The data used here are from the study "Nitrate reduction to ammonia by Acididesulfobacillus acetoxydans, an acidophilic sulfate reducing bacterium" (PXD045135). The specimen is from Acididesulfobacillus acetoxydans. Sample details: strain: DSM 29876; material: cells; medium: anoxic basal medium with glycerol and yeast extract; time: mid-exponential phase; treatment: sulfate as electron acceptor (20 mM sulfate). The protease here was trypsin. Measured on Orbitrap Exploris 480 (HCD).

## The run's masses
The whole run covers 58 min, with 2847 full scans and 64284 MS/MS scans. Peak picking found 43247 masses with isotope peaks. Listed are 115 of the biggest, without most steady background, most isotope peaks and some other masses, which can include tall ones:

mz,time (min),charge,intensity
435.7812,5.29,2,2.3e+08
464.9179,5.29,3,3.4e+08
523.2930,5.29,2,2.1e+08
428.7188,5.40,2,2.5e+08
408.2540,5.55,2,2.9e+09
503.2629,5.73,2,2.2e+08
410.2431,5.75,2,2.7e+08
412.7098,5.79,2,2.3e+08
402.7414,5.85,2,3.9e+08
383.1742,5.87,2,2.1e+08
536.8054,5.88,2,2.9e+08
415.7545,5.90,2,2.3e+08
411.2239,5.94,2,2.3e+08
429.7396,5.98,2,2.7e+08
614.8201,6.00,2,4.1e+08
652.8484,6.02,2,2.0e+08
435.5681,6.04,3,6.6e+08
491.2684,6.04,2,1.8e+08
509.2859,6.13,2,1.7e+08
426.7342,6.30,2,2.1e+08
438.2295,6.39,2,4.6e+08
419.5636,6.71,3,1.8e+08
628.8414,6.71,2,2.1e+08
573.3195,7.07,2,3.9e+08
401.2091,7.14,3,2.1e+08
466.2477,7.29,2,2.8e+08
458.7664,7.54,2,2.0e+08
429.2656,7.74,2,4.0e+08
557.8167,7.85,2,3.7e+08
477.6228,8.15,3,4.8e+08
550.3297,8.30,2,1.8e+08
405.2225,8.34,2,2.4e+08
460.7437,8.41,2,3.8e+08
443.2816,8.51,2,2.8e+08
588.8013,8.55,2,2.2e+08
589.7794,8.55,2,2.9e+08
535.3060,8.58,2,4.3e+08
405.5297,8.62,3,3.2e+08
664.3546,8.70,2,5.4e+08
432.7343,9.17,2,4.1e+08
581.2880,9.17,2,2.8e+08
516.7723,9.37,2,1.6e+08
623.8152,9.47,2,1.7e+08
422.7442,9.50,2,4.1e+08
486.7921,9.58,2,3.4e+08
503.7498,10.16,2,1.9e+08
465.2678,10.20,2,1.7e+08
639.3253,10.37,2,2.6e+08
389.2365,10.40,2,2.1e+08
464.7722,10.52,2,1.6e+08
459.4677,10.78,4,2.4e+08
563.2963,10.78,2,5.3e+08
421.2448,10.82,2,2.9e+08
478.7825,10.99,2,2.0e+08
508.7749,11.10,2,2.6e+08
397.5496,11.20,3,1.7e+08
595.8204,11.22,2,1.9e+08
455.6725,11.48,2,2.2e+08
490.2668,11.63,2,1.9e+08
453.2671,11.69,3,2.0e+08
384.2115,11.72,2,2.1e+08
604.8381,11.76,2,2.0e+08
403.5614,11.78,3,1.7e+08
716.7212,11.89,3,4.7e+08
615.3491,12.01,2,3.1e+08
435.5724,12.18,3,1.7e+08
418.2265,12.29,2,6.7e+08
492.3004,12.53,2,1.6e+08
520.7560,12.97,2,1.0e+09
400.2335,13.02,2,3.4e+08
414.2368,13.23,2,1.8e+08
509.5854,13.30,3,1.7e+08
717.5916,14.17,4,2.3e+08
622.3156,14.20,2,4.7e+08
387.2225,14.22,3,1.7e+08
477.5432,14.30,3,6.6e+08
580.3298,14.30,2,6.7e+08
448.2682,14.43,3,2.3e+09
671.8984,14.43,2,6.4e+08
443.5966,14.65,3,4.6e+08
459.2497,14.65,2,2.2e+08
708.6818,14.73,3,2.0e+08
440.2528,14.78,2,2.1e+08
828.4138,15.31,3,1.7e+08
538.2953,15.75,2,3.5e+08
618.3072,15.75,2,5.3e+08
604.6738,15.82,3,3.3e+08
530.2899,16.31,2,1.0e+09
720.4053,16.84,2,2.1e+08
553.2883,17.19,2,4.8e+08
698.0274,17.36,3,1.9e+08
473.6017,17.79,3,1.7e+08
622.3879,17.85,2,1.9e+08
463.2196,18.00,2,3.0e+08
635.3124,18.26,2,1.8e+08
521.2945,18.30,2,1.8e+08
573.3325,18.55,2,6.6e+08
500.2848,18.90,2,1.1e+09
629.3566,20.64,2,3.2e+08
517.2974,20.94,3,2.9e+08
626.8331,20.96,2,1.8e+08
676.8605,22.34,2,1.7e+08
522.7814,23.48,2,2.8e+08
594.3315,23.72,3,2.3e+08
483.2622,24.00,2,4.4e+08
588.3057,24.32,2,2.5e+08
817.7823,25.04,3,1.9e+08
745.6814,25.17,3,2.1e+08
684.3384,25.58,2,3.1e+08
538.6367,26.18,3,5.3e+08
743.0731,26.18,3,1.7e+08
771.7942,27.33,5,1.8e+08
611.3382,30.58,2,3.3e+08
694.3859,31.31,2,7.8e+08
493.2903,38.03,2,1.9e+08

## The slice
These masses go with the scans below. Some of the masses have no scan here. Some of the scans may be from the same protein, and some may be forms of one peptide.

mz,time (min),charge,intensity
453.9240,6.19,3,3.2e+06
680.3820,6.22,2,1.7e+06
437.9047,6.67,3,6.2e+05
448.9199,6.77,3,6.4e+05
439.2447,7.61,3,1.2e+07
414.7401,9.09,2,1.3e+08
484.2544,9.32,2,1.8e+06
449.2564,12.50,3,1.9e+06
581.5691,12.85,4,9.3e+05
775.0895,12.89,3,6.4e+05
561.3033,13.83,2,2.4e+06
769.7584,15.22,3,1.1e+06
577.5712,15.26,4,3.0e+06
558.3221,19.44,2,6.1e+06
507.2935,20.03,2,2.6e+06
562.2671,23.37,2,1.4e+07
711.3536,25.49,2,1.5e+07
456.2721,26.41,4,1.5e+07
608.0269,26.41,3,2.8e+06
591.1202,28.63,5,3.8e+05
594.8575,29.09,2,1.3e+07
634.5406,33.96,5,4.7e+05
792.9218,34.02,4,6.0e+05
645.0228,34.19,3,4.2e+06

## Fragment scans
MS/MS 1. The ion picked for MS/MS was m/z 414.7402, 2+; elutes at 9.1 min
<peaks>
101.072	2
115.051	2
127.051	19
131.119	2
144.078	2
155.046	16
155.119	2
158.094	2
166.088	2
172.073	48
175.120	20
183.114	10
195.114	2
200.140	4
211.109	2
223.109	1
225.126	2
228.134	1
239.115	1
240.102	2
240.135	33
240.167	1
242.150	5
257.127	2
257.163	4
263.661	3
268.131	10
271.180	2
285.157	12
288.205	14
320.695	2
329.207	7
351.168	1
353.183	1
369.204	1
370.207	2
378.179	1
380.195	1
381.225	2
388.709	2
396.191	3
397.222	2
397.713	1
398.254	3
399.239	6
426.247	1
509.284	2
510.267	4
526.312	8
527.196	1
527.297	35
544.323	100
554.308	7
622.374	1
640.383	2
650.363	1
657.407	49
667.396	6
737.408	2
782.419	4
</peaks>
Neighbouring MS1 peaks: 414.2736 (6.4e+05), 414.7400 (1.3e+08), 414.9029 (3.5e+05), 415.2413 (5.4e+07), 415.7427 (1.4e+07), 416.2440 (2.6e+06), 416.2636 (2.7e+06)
Best match: GNIQQLR, very likely
From: DNA-directed RNA polymerase subunit beta' (rpoC, A0A8S0WLQ8)
Peaks accounted for: 101.07 = imm. Q, 144.08 = a2, 155.05 = b2-NH3, 158.09 = y1-NH3, 172.07 = b2, 175.12 = y1, 200.14 = int NI-CO, 228.13 = int NI, 242.15 = int IQ, 257.13 = int QQ, 257.16 = a3, 268.13 = b3-NH3, 271.18 = y2-NH3, 285.16 = b3, 288.21 = y2, 320.70 = y5-NH3++, 329.21 = y5++, 370.21 = int IQQ, 396.19 = b4-NH3, 398.25 = y3-H2O, 399.24 = y3-NH3, 526.31 = y4-H2O, 527.30 = y4-NH3, 544.32 = y4, 640.38 = y5-NH3, 657.41 = y5

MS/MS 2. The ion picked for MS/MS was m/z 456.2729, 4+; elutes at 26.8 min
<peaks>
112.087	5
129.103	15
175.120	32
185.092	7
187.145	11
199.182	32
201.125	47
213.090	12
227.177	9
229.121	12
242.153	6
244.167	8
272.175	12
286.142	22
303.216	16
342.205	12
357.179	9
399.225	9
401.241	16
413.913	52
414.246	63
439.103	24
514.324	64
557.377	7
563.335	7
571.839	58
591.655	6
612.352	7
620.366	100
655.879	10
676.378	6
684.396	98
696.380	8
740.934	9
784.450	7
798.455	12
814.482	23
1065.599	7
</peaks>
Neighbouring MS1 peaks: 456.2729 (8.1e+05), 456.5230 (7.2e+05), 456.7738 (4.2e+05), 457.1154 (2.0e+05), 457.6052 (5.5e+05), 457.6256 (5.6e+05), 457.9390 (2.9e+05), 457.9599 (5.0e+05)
Best match: LLDLGAPDIIVRNEKR, near certain
From: DNA-directed RNA polymerase subunit beta' (rpoC, A0A8S0WLQ8)
Peaks accounted for: 112.09 = imm. R-NH3, 175.12 = y1, 185.09 = int PD-CO, 199.18 = a2, 201.13 = int LD-CO, 213.09 = int PD, 227.18 = b2, 229.12 = int LD, 242.15 = int LGA, 286.14 = int DLG, 303.22 = y2, 342.21 = b3, 357.18 = int DLGA, 399.23 = int LDLG, 401.24 = y6++, 413.91 = y10+++, 414.25 = y3-H2O, 514.32 = y8++, 571.84 = y9++, 620.37 = y10++, 655.88 = y11++, 684.40 = y12++, 740.93 = y13++, 784.45 = y6-NH3, 798.46 = y14++

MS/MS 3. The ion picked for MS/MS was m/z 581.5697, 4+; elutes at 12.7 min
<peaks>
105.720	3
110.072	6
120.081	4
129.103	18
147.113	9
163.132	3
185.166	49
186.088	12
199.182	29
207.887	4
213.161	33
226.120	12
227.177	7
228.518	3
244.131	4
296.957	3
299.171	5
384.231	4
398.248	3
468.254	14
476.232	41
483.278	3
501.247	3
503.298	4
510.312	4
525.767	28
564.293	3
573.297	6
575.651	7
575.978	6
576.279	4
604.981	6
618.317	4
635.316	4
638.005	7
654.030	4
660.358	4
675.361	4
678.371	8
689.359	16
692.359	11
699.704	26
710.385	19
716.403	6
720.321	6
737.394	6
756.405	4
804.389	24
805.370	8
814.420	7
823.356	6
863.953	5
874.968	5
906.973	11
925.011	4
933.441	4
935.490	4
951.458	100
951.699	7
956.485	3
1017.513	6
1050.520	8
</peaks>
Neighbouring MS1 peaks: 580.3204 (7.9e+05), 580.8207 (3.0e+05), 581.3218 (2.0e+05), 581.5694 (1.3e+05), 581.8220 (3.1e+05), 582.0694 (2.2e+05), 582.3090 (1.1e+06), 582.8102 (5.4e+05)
Best match: LLGQVSVDKPSSDRPPKAPGM[+15.9949]K, very likely
From: Threonylcarbamoyl-AMP synthase (DEACI_0371, A0A8S0WL05)
Peaks accounted for: 129.10 = y1-H2O, 147.11 = y1, 199.18 = a2, 227.18 = b2, 575.98 = y16+++, 604.98 = y17+++, 635.32 = y12-NH3++, 638.01 = y18+++, 660.36 = y13-CH4SO++, 692.36 = y13++, 699.70 = y20+++, 737.39 = y21+++, 756.41 = y14++, 874.97 = y17-CH4SO++, 906.97 = y17++
Apparently also in the isolation window: IVFDADRAEK (2+), giving 213.16 = b2, 503.30 = y4, 689.36 = y6, 804.39 = y7, 951.46 = y8, 1050.52 = y9

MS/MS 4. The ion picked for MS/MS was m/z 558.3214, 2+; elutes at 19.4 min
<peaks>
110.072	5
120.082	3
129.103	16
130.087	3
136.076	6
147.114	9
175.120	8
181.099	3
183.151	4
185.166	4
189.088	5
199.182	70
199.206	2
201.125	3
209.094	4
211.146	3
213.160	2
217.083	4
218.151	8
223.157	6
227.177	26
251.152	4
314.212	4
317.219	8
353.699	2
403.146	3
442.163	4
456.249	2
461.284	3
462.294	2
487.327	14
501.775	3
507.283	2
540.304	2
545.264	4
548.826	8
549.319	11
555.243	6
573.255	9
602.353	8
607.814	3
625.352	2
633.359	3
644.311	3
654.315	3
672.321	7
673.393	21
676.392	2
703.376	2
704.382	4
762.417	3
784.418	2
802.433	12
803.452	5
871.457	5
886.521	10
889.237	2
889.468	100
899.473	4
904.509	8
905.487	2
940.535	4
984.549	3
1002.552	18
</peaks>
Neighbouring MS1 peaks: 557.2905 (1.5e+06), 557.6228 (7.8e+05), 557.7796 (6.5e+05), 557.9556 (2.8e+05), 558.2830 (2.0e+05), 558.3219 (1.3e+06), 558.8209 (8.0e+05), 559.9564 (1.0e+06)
Best match: ILSEADGLVAK, near certain
From: DNA-directed RNA polymerase subunit beta' (rpoC, A0A8S0WLQ8)
Peaks accounted for: 129.10 = y1-H2O, 130.09 = y1-NH3, 147.11 = y1, 185.17 = int LV-CO, 189.09 = int SE-CO, 199.18 = a2, 201.13 = y2-NH3, 213.16 = int LV, 217.08 = int SE, 218.15 = y2, 227.18 = b2, 314.21 = b3, 317.22 = y3, 403.15 = int SEAD, 487.33 = y5, 501.78 = y10++, 549.32 = precursor-H2O++, 602.35 = y6, 673.39 = y7, 784.42 = y8-H2O, 802.43 = y8, 871.46 = y9-H2O, 889.47 = y9, 984.55 = y10-H2O, 1002.55 = y10

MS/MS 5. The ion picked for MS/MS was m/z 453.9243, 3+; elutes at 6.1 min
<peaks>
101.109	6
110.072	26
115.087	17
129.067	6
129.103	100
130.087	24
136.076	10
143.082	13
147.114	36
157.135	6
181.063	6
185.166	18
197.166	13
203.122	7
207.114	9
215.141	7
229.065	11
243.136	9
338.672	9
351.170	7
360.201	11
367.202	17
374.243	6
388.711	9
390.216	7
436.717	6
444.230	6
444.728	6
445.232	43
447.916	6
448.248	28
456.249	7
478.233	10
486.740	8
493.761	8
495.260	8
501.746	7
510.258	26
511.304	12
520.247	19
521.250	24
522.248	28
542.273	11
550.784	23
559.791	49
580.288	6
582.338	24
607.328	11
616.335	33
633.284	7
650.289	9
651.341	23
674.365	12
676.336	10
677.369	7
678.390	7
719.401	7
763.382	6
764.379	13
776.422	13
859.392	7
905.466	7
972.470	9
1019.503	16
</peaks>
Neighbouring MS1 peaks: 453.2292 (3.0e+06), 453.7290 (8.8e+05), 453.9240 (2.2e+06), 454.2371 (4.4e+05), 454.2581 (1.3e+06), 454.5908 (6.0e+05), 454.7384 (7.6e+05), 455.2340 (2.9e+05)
Best match: KLVNEGHAHNIK, near certain
From: DNA-directed RNA polymerase subunit beta' (rpoC, A0A8S0WLQ8)
Peaks accounted for: 101.11 = a1, 110.07 = imm. H, 129.10 = y1-H2O, 130.09 = y1-NH3, 147.11 = y1, 360.20 = y6++, 374.24 = y3, 388.71 = y7++, 444.23 = y8-H2O++, 444.73 = y8-NH3++, 447.92 = precursor-H2O+++, 448.25 = precursor-NH3+++, 456.25 = int LVNE, 493.76 = b9++, 501.75 = y9-NH3++, 510.26 = y9++, 511.30 = y4, 542.27 = b10-NH3++, 550.78 = b10++, 559.79 = y10++, 582.34 = y5, 607.33 = b11++, 616.34 = y11++, 719.40 = y6, 776.42 = y7, 905.47 = y8, 1019.50 = y9

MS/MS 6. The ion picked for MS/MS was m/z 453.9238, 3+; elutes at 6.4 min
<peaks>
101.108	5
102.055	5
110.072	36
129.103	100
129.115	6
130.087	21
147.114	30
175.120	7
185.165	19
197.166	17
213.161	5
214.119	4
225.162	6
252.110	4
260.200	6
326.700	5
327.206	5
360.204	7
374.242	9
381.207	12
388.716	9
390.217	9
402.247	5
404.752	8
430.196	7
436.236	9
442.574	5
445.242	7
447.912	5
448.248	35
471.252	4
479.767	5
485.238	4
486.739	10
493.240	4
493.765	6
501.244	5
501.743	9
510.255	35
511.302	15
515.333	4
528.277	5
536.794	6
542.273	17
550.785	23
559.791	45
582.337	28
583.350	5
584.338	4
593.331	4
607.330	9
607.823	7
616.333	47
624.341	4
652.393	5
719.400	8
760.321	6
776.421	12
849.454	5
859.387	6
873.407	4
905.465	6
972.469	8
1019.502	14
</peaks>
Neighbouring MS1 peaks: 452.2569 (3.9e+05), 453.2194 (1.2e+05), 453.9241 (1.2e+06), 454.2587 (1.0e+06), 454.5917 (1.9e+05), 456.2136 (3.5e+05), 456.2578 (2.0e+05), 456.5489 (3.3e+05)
Same precursor as scan 5 and at about the same time. Recurring here: scan 5's y6++, y7, y7++, y8, y9, y9++, y10++ and y11++.
Best match: KLVNEGHAHNIK, near certain
From: DNA-directed RNA polymerase subunit beta' (rpoC, A0A8S0WLQ8)
Peaks accounted for: 101.11 = a1, 102.06 = imm. E, 110.07 = imm. H, 129.10 = y1-H2O, 130.09 = y1-NH3, 147.11 = y1, 185.17 = int LV-CO, 213.16 = int LV, 214.12 = int VN, 225.16 = b2-NH3, 252.11 = int HN, 260.20 = y2, 327.21 = int LVN, 360.20 = y6++, 374.24 = y3, 381.21 = b7-NH3++, 388.72 = y7++, 436.24 = int AHNI, 448.25 = precursor-NH3+++, 493.77 = b9++, 501.74 = y9-NH3++, 510.26 = y9++, 511.30 = y4, 542.27 = b10-NH3++, 550.79 = b10++, 559.79 = y10++, 582.34 = y5, 584.34 = b5, 607.33 = b11++, 607.82 = y11-NH3++, 616.33 = y11++, 624.34 = b6-NH3, 719.40 = y6, 776.42 = y7, 849.45 = b8, 905.47 = y8, 1019.50 = y9

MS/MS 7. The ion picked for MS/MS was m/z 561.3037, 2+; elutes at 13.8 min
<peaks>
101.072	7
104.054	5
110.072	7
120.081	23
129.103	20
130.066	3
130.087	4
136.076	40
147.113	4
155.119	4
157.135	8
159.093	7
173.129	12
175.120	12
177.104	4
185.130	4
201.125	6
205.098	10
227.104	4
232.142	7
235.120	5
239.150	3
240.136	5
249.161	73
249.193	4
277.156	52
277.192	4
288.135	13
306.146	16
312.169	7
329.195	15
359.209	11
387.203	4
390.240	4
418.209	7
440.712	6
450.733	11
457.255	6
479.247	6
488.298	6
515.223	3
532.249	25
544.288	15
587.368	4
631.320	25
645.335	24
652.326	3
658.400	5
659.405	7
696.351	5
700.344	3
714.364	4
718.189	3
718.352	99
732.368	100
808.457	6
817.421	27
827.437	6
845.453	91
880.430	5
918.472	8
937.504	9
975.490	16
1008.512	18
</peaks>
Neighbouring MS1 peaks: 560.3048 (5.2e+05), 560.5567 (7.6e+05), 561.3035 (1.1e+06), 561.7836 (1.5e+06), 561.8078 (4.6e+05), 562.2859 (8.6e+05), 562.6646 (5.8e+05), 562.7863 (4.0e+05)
Best match: IYISTSQPGR, near certain
From: Threonylcarbamoyl-AMP synthase (DEACI_0371, A0A8S0WL05)
Peaks accounted for: 101.07 = imm. Q, 136.08 = imm. Y, 173.13 = int IS-CO, 175.12 = y1, 201.13 = int IS, 232.14 = y2, 249.16 = a2, 277.16 = b2, 312.17 = y3-NH3, 329.20 = y3, 390.24 = b3, 457.26 = y4, 544.29 = y5, 645.34 = y6, 714.36 = y7-H2O, 732.37 = y7, 827.44 = y8-H2O, 845.45 = y8, 1008.51 = y9
Apparently also in the isolation window: FGTVSVNGEGR (2+), giving 205.10 = b2, 306.15 = b3, 418.21 = y4, 532.25 = y5, 631.32 = y6, 718.35 = y7, 817.42 = y8, 918.47 = y9, 975.49 = y10

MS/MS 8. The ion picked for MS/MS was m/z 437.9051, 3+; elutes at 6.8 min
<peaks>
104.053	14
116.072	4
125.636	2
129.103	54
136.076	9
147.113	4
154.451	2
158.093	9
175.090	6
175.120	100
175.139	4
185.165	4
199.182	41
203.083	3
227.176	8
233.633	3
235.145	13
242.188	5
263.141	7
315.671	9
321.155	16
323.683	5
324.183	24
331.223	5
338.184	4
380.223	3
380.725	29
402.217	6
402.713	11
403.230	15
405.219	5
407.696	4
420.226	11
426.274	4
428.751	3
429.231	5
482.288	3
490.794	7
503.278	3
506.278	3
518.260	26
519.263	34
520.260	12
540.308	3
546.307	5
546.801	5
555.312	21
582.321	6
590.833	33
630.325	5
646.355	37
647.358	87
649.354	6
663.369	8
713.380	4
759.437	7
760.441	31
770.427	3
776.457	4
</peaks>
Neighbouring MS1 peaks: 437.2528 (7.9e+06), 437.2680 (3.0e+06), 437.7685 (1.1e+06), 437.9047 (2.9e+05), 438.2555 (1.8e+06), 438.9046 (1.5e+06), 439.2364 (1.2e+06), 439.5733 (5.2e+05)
Best match: MAEEIAKAHRR, very likely
From: Threonylcarbamoyl-AMP synthase (DEACI_0371, A0A8S0WL05)
Peaks accounted for: 104.05 = imm. M, 158.09 = y1-NH3, 175.09 = a2, 175.12 = y1, 203.08 = b2, 331.22 = y2, 426.27 = y7++, 490.79 = y8++, 546.31 = y9-H2O++, 546.80 = y9-NH3++, 555.31 = y9++, 582.32 = y10-NH3++, 590.83 = y10++

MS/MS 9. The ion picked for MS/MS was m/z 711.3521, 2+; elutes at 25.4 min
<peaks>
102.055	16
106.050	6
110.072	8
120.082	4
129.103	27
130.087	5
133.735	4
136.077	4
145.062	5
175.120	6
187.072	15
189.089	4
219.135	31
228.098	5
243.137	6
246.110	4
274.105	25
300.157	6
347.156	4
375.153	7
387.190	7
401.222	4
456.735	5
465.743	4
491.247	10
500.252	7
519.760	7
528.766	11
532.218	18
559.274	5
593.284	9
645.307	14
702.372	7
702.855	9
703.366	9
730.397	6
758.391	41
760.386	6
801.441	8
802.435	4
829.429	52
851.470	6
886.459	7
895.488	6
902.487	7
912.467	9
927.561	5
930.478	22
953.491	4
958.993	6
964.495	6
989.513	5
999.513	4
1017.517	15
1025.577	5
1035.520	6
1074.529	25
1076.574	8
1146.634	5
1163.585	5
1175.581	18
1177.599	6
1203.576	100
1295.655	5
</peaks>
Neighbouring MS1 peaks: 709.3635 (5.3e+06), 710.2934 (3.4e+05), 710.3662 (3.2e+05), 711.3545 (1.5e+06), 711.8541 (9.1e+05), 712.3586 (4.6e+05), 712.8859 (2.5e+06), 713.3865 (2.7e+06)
Best match: MREDLLATSGELS, near certain
From: ATP synthase subunit delta (atpH, A0A8S0W6C7)
Peaks accounted for: 102.06 = imm. E, 106.05 = y1, 145.06 = int SG, 187.07 = int GE, 189.09 = int TS, 219.14 = y2, 228.10 = int TSG-H2O, 243.14 = int EL, 246.11 = int TSG, 274.11 = int SGE, 300.16 = int GEL, 375.15 = int TSGE, 387.19 = y4-H2O, 456.74 = b8-H2O++, 465.74 = b8++, 500.25 = b9-H2O++, 528.77 = b10-H2O++, 532.22 = b4, 593.28 = y6, 645.31 = b5, 730.40 = a6, 758.39 = b6, 829.43 = b7, 902.49 = a8, 912.47 = b8-H2O, 930.48 = b8, 989.51 = a9, 1017.52 = b9, 1074.53 = b10, 1175.58 = a11, 1203.58 = b11

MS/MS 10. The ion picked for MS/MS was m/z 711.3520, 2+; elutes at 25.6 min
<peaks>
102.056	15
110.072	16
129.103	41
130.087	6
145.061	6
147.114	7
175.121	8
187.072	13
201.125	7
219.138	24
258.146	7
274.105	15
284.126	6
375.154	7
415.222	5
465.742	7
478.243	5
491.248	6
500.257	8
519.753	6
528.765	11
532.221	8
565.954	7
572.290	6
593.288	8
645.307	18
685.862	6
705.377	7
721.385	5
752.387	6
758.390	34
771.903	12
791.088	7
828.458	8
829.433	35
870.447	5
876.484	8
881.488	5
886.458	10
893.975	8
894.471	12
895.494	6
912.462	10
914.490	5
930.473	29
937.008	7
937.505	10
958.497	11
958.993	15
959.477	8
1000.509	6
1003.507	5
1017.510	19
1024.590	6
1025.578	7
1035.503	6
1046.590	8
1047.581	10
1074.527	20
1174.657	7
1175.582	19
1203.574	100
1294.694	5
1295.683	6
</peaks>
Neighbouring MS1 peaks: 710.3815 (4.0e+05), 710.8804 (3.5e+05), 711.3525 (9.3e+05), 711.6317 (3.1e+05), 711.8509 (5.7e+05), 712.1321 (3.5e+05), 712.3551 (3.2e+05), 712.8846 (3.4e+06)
Same precursor as scan 9 and at about the same time. Shared peaks include scan 9's b7, b8, b8++, b9, b10, b11, y2 and y6.
Best match: MREDLLATSGELS, near certain
From: ATP synthase subunit delta (atpH, A0A8S0W6C7)
Peaks accounted for: 102.06 = imm. E, 145.06 = int SG, 187.07 = int GE, 201.13 = y2-H2O, 219.14 = y2, 274.11 = int SGE, 375.15 = int TSGE, 415.22 = b7++, 465.74 = b8++, 500.26 = b9-H2O++, 528.77 = b10-H2O++, 532.22 = b4, 593.29 = y6, 645.31 = b5, 758.39 = b6, 829.43 = b7, 912.46 = b8-H2O, 930.47 = b8, 1017.51 = b9, 1074.53 = b10, 1175.58 = a11, 1203.57 = b11

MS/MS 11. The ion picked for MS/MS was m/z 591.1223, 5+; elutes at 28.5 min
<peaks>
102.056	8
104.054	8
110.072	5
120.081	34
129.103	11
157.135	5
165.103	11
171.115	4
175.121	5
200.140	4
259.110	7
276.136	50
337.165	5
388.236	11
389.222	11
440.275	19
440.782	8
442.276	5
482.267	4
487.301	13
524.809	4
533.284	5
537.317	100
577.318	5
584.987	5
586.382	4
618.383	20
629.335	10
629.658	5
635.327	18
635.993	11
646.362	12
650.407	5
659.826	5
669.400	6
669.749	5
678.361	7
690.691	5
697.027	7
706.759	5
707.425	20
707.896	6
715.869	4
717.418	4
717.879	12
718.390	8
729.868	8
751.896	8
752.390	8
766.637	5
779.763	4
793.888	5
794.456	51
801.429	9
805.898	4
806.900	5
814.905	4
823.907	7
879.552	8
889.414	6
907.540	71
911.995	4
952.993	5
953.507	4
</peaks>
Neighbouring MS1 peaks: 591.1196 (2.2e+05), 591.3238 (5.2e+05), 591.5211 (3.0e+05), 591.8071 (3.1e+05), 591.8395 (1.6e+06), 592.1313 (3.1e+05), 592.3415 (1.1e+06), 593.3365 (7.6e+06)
Best match: unassigned

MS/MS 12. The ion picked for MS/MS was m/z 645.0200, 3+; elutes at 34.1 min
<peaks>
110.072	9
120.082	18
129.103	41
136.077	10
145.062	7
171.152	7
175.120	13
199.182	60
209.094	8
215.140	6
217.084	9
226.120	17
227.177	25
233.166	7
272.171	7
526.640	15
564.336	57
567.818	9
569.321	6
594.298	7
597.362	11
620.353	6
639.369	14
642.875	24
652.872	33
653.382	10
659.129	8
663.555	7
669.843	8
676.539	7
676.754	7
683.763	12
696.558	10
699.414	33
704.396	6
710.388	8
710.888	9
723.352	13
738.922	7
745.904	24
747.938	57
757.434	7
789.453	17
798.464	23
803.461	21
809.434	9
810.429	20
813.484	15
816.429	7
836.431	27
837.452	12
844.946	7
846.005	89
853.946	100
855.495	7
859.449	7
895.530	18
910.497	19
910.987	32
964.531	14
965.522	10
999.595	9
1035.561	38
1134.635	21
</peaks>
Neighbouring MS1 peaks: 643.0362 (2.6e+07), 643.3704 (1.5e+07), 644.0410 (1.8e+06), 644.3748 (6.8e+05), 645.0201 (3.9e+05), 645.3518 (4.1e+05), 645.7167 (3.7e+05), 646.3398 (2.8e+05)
Compared with scan 4, the neutral mass is about 817.41 Da heavier. Shared peaks include that scan's b2. Shifted by that mass, divided by the ion's charge: scan 4's y1 to 964.53 (y7 here), y2 to 1035.56 (y8 here), y3 to 1134.64 (y9 here), y10++ to 910.50 (y16++ here).
Best match: ILSEADGLVAKIEQQYR, near certain
From: DNA-directed RNA polymerase subunit beta' (rpoC, A0A8S0WLQ8)
Peaks accounted for: 136.08 = imm. Y, 175.12 = y1, 199.18 = a2, 227.18 = b2, 567.82 = y9++, 594.30 = y4, 652.87 = y11++, 710.39 = y12++, 710.89 = y12++ M+1, 723.35 = y5, 745.90 = y13++, 810.43 = y14++, 836.43 = y6, 844.95 = y15-H2O++, 853.95 = y15++, 910.50 = y16++, 964.53 = y7, 1035.56 = y8, 1134.64 = y9

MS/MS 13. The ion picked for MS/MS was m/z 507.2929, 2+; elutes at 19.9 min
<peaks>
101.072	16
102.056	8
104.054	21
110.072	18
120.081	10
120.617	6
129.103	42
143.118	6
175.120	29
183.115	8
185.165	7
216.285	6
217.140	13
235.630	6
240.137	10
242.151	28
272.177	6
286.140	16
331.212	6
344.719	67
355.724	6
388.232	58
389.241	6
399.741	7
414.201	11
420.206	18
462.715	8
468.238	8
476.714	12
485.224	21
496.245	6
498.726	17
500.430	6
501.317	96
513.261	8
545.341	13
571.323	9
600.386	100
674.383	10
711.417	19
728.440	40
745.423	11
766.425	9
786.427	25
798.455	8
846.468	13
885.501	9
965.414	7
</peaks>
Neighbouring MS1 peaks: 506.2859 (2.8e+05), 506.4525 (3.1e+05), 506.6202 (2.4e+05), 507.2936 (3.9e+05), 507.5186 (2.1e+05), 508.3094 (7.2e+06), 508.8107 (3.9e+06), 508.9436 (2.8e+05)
Best match: GDLQVIGGVR, near certain
From: Threonylcarbamoyl-AMP synthase (DEACI_0371, A0A8S0WL05)
Peaks accounted for: 101.07 = imm. Q, 175.12 = y1, 242.15 = int LQ, 286.14 = b3, 331.21 = y3, 388.23 = y4, 414.20 = b4, 496.25 = b5-NH3, 501.32 = y5, 600.39 = y6, 711.42 = y7-NH3, 728.44 = y7

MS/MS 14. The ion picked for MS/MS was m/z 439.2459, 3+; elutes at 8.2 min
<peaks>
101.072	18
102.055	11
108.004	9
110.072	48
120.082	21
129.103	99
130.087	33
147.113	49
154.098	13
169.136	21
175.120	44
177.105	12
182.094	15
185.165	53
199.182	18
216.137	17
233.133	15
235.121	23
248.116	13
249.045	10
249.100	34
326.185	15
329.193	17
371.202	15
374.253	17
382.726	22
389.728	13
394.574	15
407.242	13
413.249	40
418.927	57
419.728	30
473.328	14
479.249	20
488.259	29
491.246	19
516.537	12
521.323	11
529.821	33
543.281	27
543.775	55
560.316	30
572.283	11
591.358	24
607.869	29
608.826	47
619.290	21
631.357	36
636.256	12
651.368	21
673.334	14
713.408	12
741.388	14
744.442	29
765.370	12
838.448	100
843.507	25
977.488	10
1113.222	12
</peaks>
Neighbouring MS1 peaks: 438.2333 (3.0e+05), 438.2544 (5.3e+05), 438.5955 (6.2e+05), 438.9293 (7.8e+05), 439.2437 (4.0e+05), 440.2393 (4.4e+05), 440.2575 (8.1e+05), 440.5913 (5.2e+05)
Best match: VLQHPHISAGEK, near certain
From: ATP synthase subunit delta (atpH, A0A8S0W6C7)
Peaks accounted for: 101.07 = imm. Q, 102.06 = imm. E, 110.07 = imm. H, 129.10 = y1-H2O, 130.09 = y1-NH3, 147.11 = y1, 185.17 = a2, 371.20 = y7++, 413.25 = b7++, 419.73 = y8++, 479.25 = y9-H2O++, 488.26 = y9++, 491.25 = y5, 543.28 = y10-H2O++, 543.78 = y10-NH3++, 608.83 = y11++, 741.39 = y7, 838.45 = y8

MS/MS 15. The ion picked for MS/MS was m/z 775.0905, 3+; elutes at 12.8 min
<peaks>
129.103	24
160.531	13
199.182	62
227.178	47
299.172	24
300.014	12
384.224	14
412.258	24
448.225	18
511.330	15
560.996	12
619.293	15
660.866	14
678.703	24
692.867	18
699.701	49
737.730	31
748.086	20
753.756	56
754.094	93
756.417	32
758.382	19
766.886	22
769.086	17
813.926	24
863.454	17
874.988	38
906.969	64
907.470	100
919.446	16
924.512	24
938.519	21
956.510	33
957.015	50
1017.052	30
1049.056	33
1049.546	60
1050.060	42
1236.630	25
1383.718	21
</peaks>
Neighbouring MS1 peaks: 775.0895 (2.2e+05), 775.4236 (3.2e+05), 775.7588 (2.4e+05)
Same neutral mass as scan 3, in a different charge state and at about the same time. Shared peaks include that scan's b2, y14++, y17++ and y20+++.
Best match: LLGQVSVDKPSSDRPPKAPGM[+15.9949]K, very likely
From: Threonylcarbamoyl-AMP synthase (DEACI_0371, A0A8S0WL05)
Peaks accounted for: 129.10 = y1-H2O, 199.18 = a2, 227.18 = b2, 299.17 = int LGQ, 412.26 = b4, 448.23 = y4, 511.33 = b5, 699.70 = y20+++, 753.76 = precursor-CH4SO+++, 754.09 = precursor-CH4SO+++ M+1, 756.42 = y14++, 769.09 = precursor-H2O+++, 813.93 = y15++, 863.45 = y16++, 906.97 = y17++, 907.47 = y17++ M+1, 924.51 = y18-CH4SO++, 938.52 = b18++, 956.51 = y18++, 957.02 = y18++ M+1, 1017.05 = y20-CH4SO++, 1049.06 = y20++, 1383.72 = y13

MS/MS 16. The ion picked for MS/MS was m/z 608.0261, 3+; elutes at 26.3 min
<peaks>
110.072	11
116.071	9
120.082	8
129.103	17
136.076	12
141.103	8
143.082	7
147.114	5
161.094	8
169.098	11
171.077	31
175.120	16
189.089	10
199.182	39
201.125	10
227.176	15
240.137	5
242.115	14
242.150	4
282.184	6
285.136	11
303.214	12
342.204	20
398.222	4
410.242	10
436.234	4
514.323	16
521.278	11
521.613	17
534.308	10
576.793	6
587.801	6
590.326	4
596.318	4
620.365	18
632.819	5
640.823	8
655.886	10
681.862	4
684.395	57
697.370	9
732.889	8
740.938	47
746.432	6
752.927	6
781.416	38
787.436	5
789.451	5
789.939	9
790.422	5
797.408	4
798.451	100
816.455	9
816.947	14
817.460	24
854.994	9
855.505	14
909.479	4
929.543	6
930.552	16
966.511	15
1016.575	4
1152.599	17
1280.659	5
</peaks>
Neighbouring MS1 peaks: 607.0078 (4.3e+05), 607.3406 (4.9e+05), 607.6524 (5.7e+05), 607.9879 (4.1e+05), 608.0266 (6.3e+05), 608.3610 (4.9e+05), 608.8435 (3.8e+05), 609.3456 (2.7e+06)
Same neutral mass as scan 2, at another charge and at about the same time. Recurring here: scan 2's y1, y2, y8++, y10++, y11++, y12++, y13++ and y14++.
Best match: LLDLGAPDIIVRNEKR, near certain
From: DNA-directed RNA polymerase subunit beta' (rpoC, A0A8S0WLQ8)
Peaks accounted for: 141.10 = int AP-CO, 169.10 = int AP, 175.12 = y1, 199.18 = a2, 227.18 = b2, 242.15 = int LGA, 303.21 = y2, 342.20 = b3, 514.32 = y8++, 620.37 = y10++, 655.89 = y11++, 684.40 = y12++, 740.94 = y13++, 789.45 = y14-H2O++, 789.94 = y14-NH3++, 798.45 = y14++, 854.99 = y15++

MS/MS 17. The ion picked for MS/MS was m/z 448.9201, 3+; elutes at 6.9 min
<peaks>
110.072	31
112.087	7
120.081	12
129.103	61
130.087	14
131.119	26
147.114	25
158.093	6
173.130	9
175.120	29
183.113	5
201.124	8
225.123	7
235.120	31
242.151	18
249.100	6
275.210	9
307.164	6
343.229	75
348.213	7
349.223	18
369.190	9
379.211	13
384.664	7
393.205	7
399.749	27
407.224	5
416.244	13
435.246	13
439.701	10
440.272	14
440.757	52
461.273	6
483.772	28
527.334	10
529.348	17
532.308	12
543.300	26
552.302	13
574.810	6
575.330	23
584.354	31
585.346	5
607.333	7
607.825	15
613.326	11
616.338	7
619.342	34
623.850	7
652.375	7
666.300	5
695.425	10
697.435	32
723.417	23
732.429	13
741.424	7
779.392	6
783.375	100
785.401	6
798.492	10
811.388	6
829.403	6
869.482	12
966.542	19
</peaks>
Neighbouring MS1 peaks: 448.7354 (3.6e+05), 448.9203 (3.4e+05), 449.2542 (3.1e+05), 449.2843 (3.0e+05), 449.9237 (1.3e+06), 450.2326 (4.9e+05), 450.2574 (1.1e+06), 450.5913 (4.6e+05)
Best match: LQHPHISAGEKK, near certain
From: ATP synthase subunit delta (atpH, A0A8S0W6C7)
Peaks accounted for: 110.07 = imm. H, 129.10 = y1-H2O, 130.09 = y1-NH3, 147.11 = y1, 225.12 = b2-NH3, 242.15 = b2, 275.21 = y2, 307.16 = b5++, 379.21 = b3, 407.22 = b7++, 435.25 = y8++, 461.27 = y4, 483.77 = y9++, 532.31 = y5, 543.30 = y10-H2O++, 552.30 = y10++, 607.33 = y11-H2O++, 607.83 = y11-NH3++, 613.33 = b5, 616.34 = y11++, 619.34 = y6, 732.43 = y7, 869.48 = y8, 966.54 = y9

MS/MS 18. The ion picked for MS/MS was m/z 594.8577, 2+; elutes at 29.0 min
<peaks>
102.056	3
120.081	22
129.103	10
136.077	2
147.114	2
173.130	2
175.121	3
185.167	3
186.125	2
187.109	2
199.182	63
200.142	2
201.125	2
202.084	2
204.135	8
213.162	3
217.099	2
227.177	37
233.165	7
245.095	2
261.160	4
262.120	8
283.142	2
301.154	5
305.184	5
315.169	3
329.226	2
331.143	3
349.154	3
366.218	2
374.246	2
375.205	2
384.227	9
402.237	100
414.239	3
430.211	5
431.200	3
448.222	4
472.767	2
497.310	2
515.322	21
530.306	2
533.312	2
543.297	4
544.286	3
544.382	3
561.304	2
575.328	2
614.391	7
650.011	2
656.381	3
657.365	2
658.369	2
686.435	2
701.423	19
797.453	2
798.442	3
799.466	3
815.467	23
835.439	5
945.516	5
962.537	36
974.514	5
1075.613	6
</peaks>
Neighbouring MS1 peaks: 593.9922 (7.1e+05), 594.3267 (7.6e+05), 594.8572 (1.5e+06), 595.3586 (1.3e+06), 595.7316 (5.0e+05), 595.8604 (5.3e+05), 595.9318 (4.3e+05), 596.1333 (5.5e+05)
Best match: ILFNSVIPTGK, near certain
From: DNA-directed RNA polymerase subunit beta' (rpoC, A0A8S0WLQ8)
Peaks accounted for: 120.08 = imm. F, 129.10 = y1-H2O, 147.11 = y1, 185.17 = int VI-CO, 186.13 = y2-H2O, 187.11 = y2-NH3, 199.18 = a2, 202.08 = int NS, 204.14 = y2, 213.16 = int VI, 227.18 = b2, 233.17 = int LF-CO, 261.16 = int LF, 262.12 = int FN, 283.14 = int NSV-H2O, 301.15 = int NSV, 305.18 = y3, 331.14 = int FNS-H2O, 349.15 = int FNS, 374.25 = b3, 375.21 = int LFN, 384.23 = y4-H2O, 402.24 = y4, 414.24 = int NSVI, 448.22 = int FNSV, 472.77 = y9-H2O++, 497.31 = y5-H2O, 515.32 = y5, 575.33 = b5, 614.39 = y6, 656.38 = b6-H2O, 657.37 = b6-NH3, 701.42 = y7, 797.45 = y8-H2O, 798.44 = y8-NH3, 815.47 = y8, 945.52 = y9-NH3, 962.54 = y9, 1075.61 = y10

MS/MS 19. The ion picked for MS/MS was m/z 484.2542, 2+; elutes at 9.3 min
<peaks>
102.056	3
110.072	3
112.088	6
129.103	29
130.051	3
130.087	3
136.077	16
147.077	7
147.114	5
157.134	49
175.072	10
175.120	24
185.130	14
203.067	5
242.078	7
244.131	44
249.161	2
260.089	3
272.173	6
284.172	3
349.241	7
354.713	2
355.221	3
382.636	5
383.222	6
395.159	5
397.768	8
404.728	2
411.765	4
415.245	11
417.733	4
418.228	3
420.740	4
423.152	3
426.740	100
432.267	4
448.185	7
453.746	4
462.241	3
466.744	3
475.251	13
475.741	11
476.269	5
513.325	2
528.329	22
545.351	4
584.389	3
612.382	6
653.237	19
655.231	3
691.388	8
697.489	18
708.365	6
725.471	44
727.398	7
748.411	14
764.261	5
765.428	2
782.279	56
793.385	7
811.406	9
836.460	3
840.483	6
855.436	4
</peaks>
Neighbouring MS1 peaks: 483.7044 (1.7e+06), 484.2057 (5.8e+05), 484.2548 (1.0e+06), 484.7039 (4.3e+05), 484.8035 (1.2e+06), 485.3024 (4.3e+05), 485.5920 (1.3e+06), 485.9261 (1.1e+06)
Best match: DSGYLTRR, near certain
From: DNA-directed RNA polymerase subunit beta' (rpoC, A0A8S0WLQ8)
Peaks accounted for: 112.09 = imm. R-NH3, 136.08 = imm. Y, 175.07 = a2, 175.12 = y1, 203.07 = b2, 242.08 = b3-H2O, 260.09 = b3, 354.71 = y5++, 383.22 = y6++, 395.16 = a4, 415.25 = y3-NH3, 417.73 = y7-H2O++, 418.23 = y7-NH3++, 423.15 = b4, 426.74 = y7++, 432.27 = y3, 475.25 = precursor-H2O++, 475.74 = precursor-NH3++, 528.33 = y4-NH3, 545.35 = y4, 691.39 = y5-NH3, 748.41 = y6-NH3, 765.43 = y6, 793.39 = b7

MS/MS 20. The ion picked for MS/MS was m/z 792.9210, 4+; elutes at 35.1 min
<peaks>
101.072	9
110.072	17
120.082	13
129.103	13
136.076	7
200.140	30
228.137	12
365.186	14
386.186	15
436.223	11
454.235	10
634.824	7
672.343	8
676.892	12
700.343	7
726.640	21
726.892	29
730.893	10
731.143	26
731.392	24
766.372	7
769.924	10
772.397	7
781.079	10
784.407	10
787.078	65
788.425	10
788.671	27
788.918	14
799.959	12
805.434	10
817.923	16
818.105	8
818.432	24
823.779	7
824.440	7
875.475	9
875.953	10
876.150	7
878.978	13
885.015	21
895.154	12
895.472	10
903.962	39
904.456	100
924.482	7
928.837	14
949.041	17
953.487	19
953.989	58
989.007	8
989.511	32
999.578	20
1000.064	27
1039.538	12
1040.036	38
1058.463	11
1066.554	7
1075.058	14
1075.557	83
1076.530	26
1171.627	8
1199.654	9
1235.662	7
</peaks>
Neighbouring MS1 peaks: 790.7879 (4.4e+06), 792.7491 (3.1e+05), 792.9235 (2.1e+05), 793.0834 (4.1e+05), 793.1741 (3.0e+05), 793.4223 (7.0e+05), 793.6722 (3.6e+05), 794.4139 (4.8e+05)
Best match: TFHTGGVAGDDITQGLPRVEELFEARKPK, very likely
From: DNA-directed RNA polymerase subunit beta' (rpoC, A0A8S0WLQ8)
Peaks accounted for: 101.07 = imm. Q, 110.07 = imm. H, 120.08 = imm. F, 129.10 = y1-H2O, 386.19 = b3, 700.34 = b7, 730.89 = y27++++, 731.14 = y27++++ M+1, 731.39 = y27++++ M+2, 788.43 = precursor-H2O++++, 788.67 = precursor-NH3++++, 788.92 = precursor-NH3++++ M+1, 799.96 = y13++, 823.78 = y22+++, 885.02 = y15++, 903.96 = b18-NH3++, 949.04 = y16++, 953.49 = b19-NH3++, 999.58 = y17++, 1058.46 = b11, 1199.65 = y21++

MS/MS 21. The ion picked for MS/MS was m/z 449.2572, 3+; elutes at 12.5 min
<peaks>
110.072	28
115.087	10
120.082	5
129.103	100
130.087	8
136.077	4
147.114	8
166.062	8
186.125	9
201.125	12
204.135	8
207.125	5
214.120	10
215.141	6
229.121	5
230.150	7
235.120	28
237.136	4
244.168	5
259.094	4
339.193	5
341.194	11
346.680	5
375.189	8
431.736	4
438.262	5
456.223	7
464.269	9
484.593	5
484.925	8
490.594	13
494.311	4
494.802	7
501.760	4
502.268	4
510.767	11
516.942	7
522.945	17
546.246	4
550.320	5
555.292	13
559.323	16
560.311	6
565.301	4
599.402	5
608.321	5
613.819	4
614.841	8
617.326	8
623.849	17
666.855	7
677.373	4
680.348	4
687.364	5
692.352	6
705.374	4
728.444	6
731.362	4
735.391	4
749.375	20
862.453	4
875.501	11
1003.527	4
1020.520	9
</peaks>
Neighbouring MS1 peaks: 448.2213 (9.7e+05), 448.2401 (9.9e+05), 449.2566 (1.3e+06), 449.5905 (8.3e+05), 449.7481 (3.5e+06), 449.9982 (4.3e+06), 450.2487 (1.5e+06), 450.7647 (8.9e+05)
Best match: VEELFEARKPK, near certain
From: DNA-directed RNA polymerase subunit beta' (rpoC, A0A8S0WLQ8)
Peaks accounted for: 120.08 = imm. F, 129.10 = y1-H2O, 130.09 = y1-NH3, 147.11 = y1, 201.13 = a2, 229.12 = b2, 244.17 = y2, 438.26 = y7++, 494.80 = y8++, 550.32 = y9-H2O++, 559.32 = y9++, 599.40 = y5, 614.84 = y10-H2O++, 623.85 = y10++, 728.44 = y6, 875.50 = y7
Apparently also in the isolation window: TKPHVNVGTIGHVDHGK (4+), giving 204.14 = y2, 230.15 = b2, 341.19 = y3, 456.22 = y4, 555.29 = y5, 677.37 = b6, 692.35 = y6, 749.38 = y7, 862.45 = y8, 1020.52 = y10

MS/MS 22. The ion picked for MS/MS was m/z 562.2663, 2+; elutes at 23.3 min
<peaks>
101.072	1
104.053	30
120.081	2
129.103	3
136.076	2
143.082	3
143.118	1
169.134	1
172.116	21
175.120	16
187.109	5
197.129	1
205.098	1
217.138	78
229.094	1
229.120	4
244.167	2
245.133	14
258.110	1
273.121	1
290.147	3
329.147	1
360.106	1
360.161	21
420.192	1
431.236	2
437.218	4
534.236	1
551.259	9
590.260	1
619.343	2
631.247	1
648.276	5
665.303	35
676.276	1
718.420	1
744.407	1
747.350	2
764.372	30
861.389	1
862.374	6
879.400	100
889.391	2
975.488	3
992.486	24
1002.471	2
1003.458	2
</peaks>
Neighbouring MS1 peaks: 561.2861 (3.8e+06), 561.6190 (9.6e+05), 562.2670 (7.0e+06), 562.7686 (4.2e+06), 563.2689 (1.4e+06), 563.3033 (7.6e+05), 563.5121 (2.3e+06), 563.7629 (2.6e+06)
Best match: MLDVNNFDR, near certain
From: DNA-directed RNA polymerase subunit beta' (rpoC, A0A8S0WLQ8)
Peaks accounted for: 104.05 = imm. M, 120.08 = imm. F, 175.12 = y1, 217.14 = a2, 229.09 = int NN, 229.12 = int LD, 245.13 = b2, 273.12 = y2-NH3, 290.15 = y2, 329.15 = int DVN, 360.16 = b3, 420.19 = y3-NH3, 437.22 = y3, 534.24 = y4-NH3, 551.26 = y4, 648.28 = y5-NH3, 665.30 = y5, 747.35 = y6-NH3, 764.37 = y6, 861.39 = y7-H2O, 862.37 = y7-NH3, 879.40 = y7, 992.49 = y8

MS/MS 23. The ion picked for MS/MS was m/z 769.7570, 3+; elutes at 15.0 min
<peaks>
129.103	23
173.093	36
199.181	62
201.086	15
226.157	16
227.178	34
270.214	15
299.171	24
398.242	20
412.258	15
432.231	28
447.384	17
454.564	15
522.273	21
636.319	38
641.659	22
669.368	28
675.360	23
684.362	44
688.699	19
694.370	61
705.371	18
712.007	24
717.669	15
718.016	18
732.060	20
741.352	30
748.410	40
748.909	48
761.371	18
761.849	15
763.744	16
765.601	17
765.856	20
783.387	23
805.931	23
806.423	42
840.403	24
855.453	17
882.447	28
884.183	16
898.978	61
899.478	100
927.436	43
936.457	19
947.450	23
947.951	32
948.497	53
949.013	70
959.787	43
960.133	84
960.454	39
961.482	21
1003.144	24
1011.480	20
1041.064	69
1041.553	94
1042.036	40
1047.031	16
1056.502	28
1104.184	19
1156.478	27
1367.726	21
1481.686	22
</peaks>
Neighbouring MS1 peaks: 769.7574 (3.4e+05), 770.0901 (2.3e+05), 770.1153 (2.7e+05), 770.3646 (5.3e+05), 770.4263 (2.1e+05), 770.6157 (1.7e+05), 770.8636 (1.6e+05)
Compared with scan 15, this peptide measures about 16.00 Da lighter. The peaks in common include scan 15's b2 and b4. Shifted by that mass, divided by the ion's charge: that scan's y4 to 432.23, y13 to 1367.73, y14++ to 748.41, y15++ to 805.93, y16++ to 855.45.
Best match: LLGQVSVDKPSSDRPPKAPGMK, very likely
From: Threonylcarbamoyl-AMP synthase (DEACI_0371, A0A8S0WL05)
Peaks accounted for: 129.10 = y1-H2O, 199.18 = a2, 227.18 = b2, 398.24 = int LGQV, 412.26 = b4, 432.23 = y4, 675.36 = y13-H2O++, 684.36 = y13++, 694.37 = y20+++, 748.41 = y14++, 748.91 = y14++ M+1, 763.74 = precursor-H2O+++, 805.93 = y15++, 855.45 = y16++, 898.98 = y17++, 899.48 = y17++ M+1, 948.50 = y18++, 1041.06 = y20++, 1367.73 = y13

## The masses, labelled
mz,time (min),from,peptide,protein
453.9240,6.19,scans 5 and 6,KLVNEGHAHNIK,rpoC
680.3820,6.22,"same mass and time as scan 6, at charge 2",KLVNEGHAHNIK,rpoC
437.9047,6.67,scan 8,MAEEIAKAHRR,Threonylcarbamoyl-AMP synthase (A0A8S0WL05)
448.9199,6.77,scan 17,LQHPHISAGEKK,atpH
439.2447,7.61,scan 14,VLQHPHISAGEK,atpH
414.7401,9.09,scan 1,GNIQQLR,rpoC
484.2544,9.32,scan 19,DSGYLTRR,rpoC
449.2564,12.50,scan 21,VEELFEARKPK,rpoC
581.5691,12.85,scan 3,LLGQVSVDKPSSDRPPKAPGM[+15.9949]K,Threonylcarbamoyl-AMP synthase (A0A8S0WL05)
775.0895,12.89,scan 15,LLGQVSVDKPSSDRPPKAPGM[+15.9949]K,Threonylcarbamoyl-AMP synthase (A0A8S0WL05)
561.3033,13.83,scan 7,IYISTSQPGR,Threonylcarbamoyl-AMP synthase (A0A8S0WL05)
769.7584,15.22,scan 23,LLGQVSVDKPSSDRPPKAPGMK,Threonylcarbamoyl-AMP synthase (A0A8S0WL05)
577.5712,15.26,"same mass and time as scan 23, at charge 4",LLGQVSVDKPSSDRPPKAPGMK,Threonylcarbamoyl-AMP synthase (A0A8S0WL05)
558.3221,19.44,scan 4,ILSEADGLVAK,rpoC
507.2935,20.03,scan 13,GDLQVIGGVR,Threonylcarbamoyl-AMP synthase (A0A8S0WL05)
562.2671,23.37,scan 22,MLDVNNFDR,rpoC
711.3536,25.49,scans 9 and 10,MREDLLATSGELS,atpH
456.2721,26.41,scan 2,LLDLGAPDIIVRNEKR,rpoC
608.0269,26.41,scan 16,LLDLGAPDIIVRNEKR,rpoC
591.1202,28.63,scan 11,unassigned,-
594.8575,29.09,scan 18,ILFNSVIPTGK,rpoC
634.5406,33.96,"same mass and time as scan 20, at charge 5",TFHTGGVAGDDITQGLPRVEELFEARKPK,rpoC
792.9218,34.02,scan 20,TFHTGGVAGDDITQGLPRVEELFEARKPK,rpoC
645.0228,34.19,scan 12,ILSEADGLVAKIEQQYR,rpoC

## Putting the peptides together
- Scans 1, 2, 4, 5, 6, 12, 16, 18, 19, 20, 21 and 22: 10 peptides of DNA-directed RNA polymerase subunit beta' (rpoC, A0A8S0WLQ8). These scans cover residues 1-9, 271-286, 373-384, 553-563, 639-655, 703-709, 763-770 and 904-932 of its 1156 residues.
- Scans 3, 7, 8, 13, 15 and 23: 4 peptides of Threonylcarbamoyl-AMP synthase (DEACI_0371, A0A8S0WL05). These scans cover residues 6-15, 209-230, 238-247 and 254-264 of its 353 residues.
- Scans 9, 10, 14 and 17: 3 peptides of ATP synthase subunit delta (atpH, A0A8S0W6C7). These scans cover residues 47-59 and 172-184 of its 184 residues.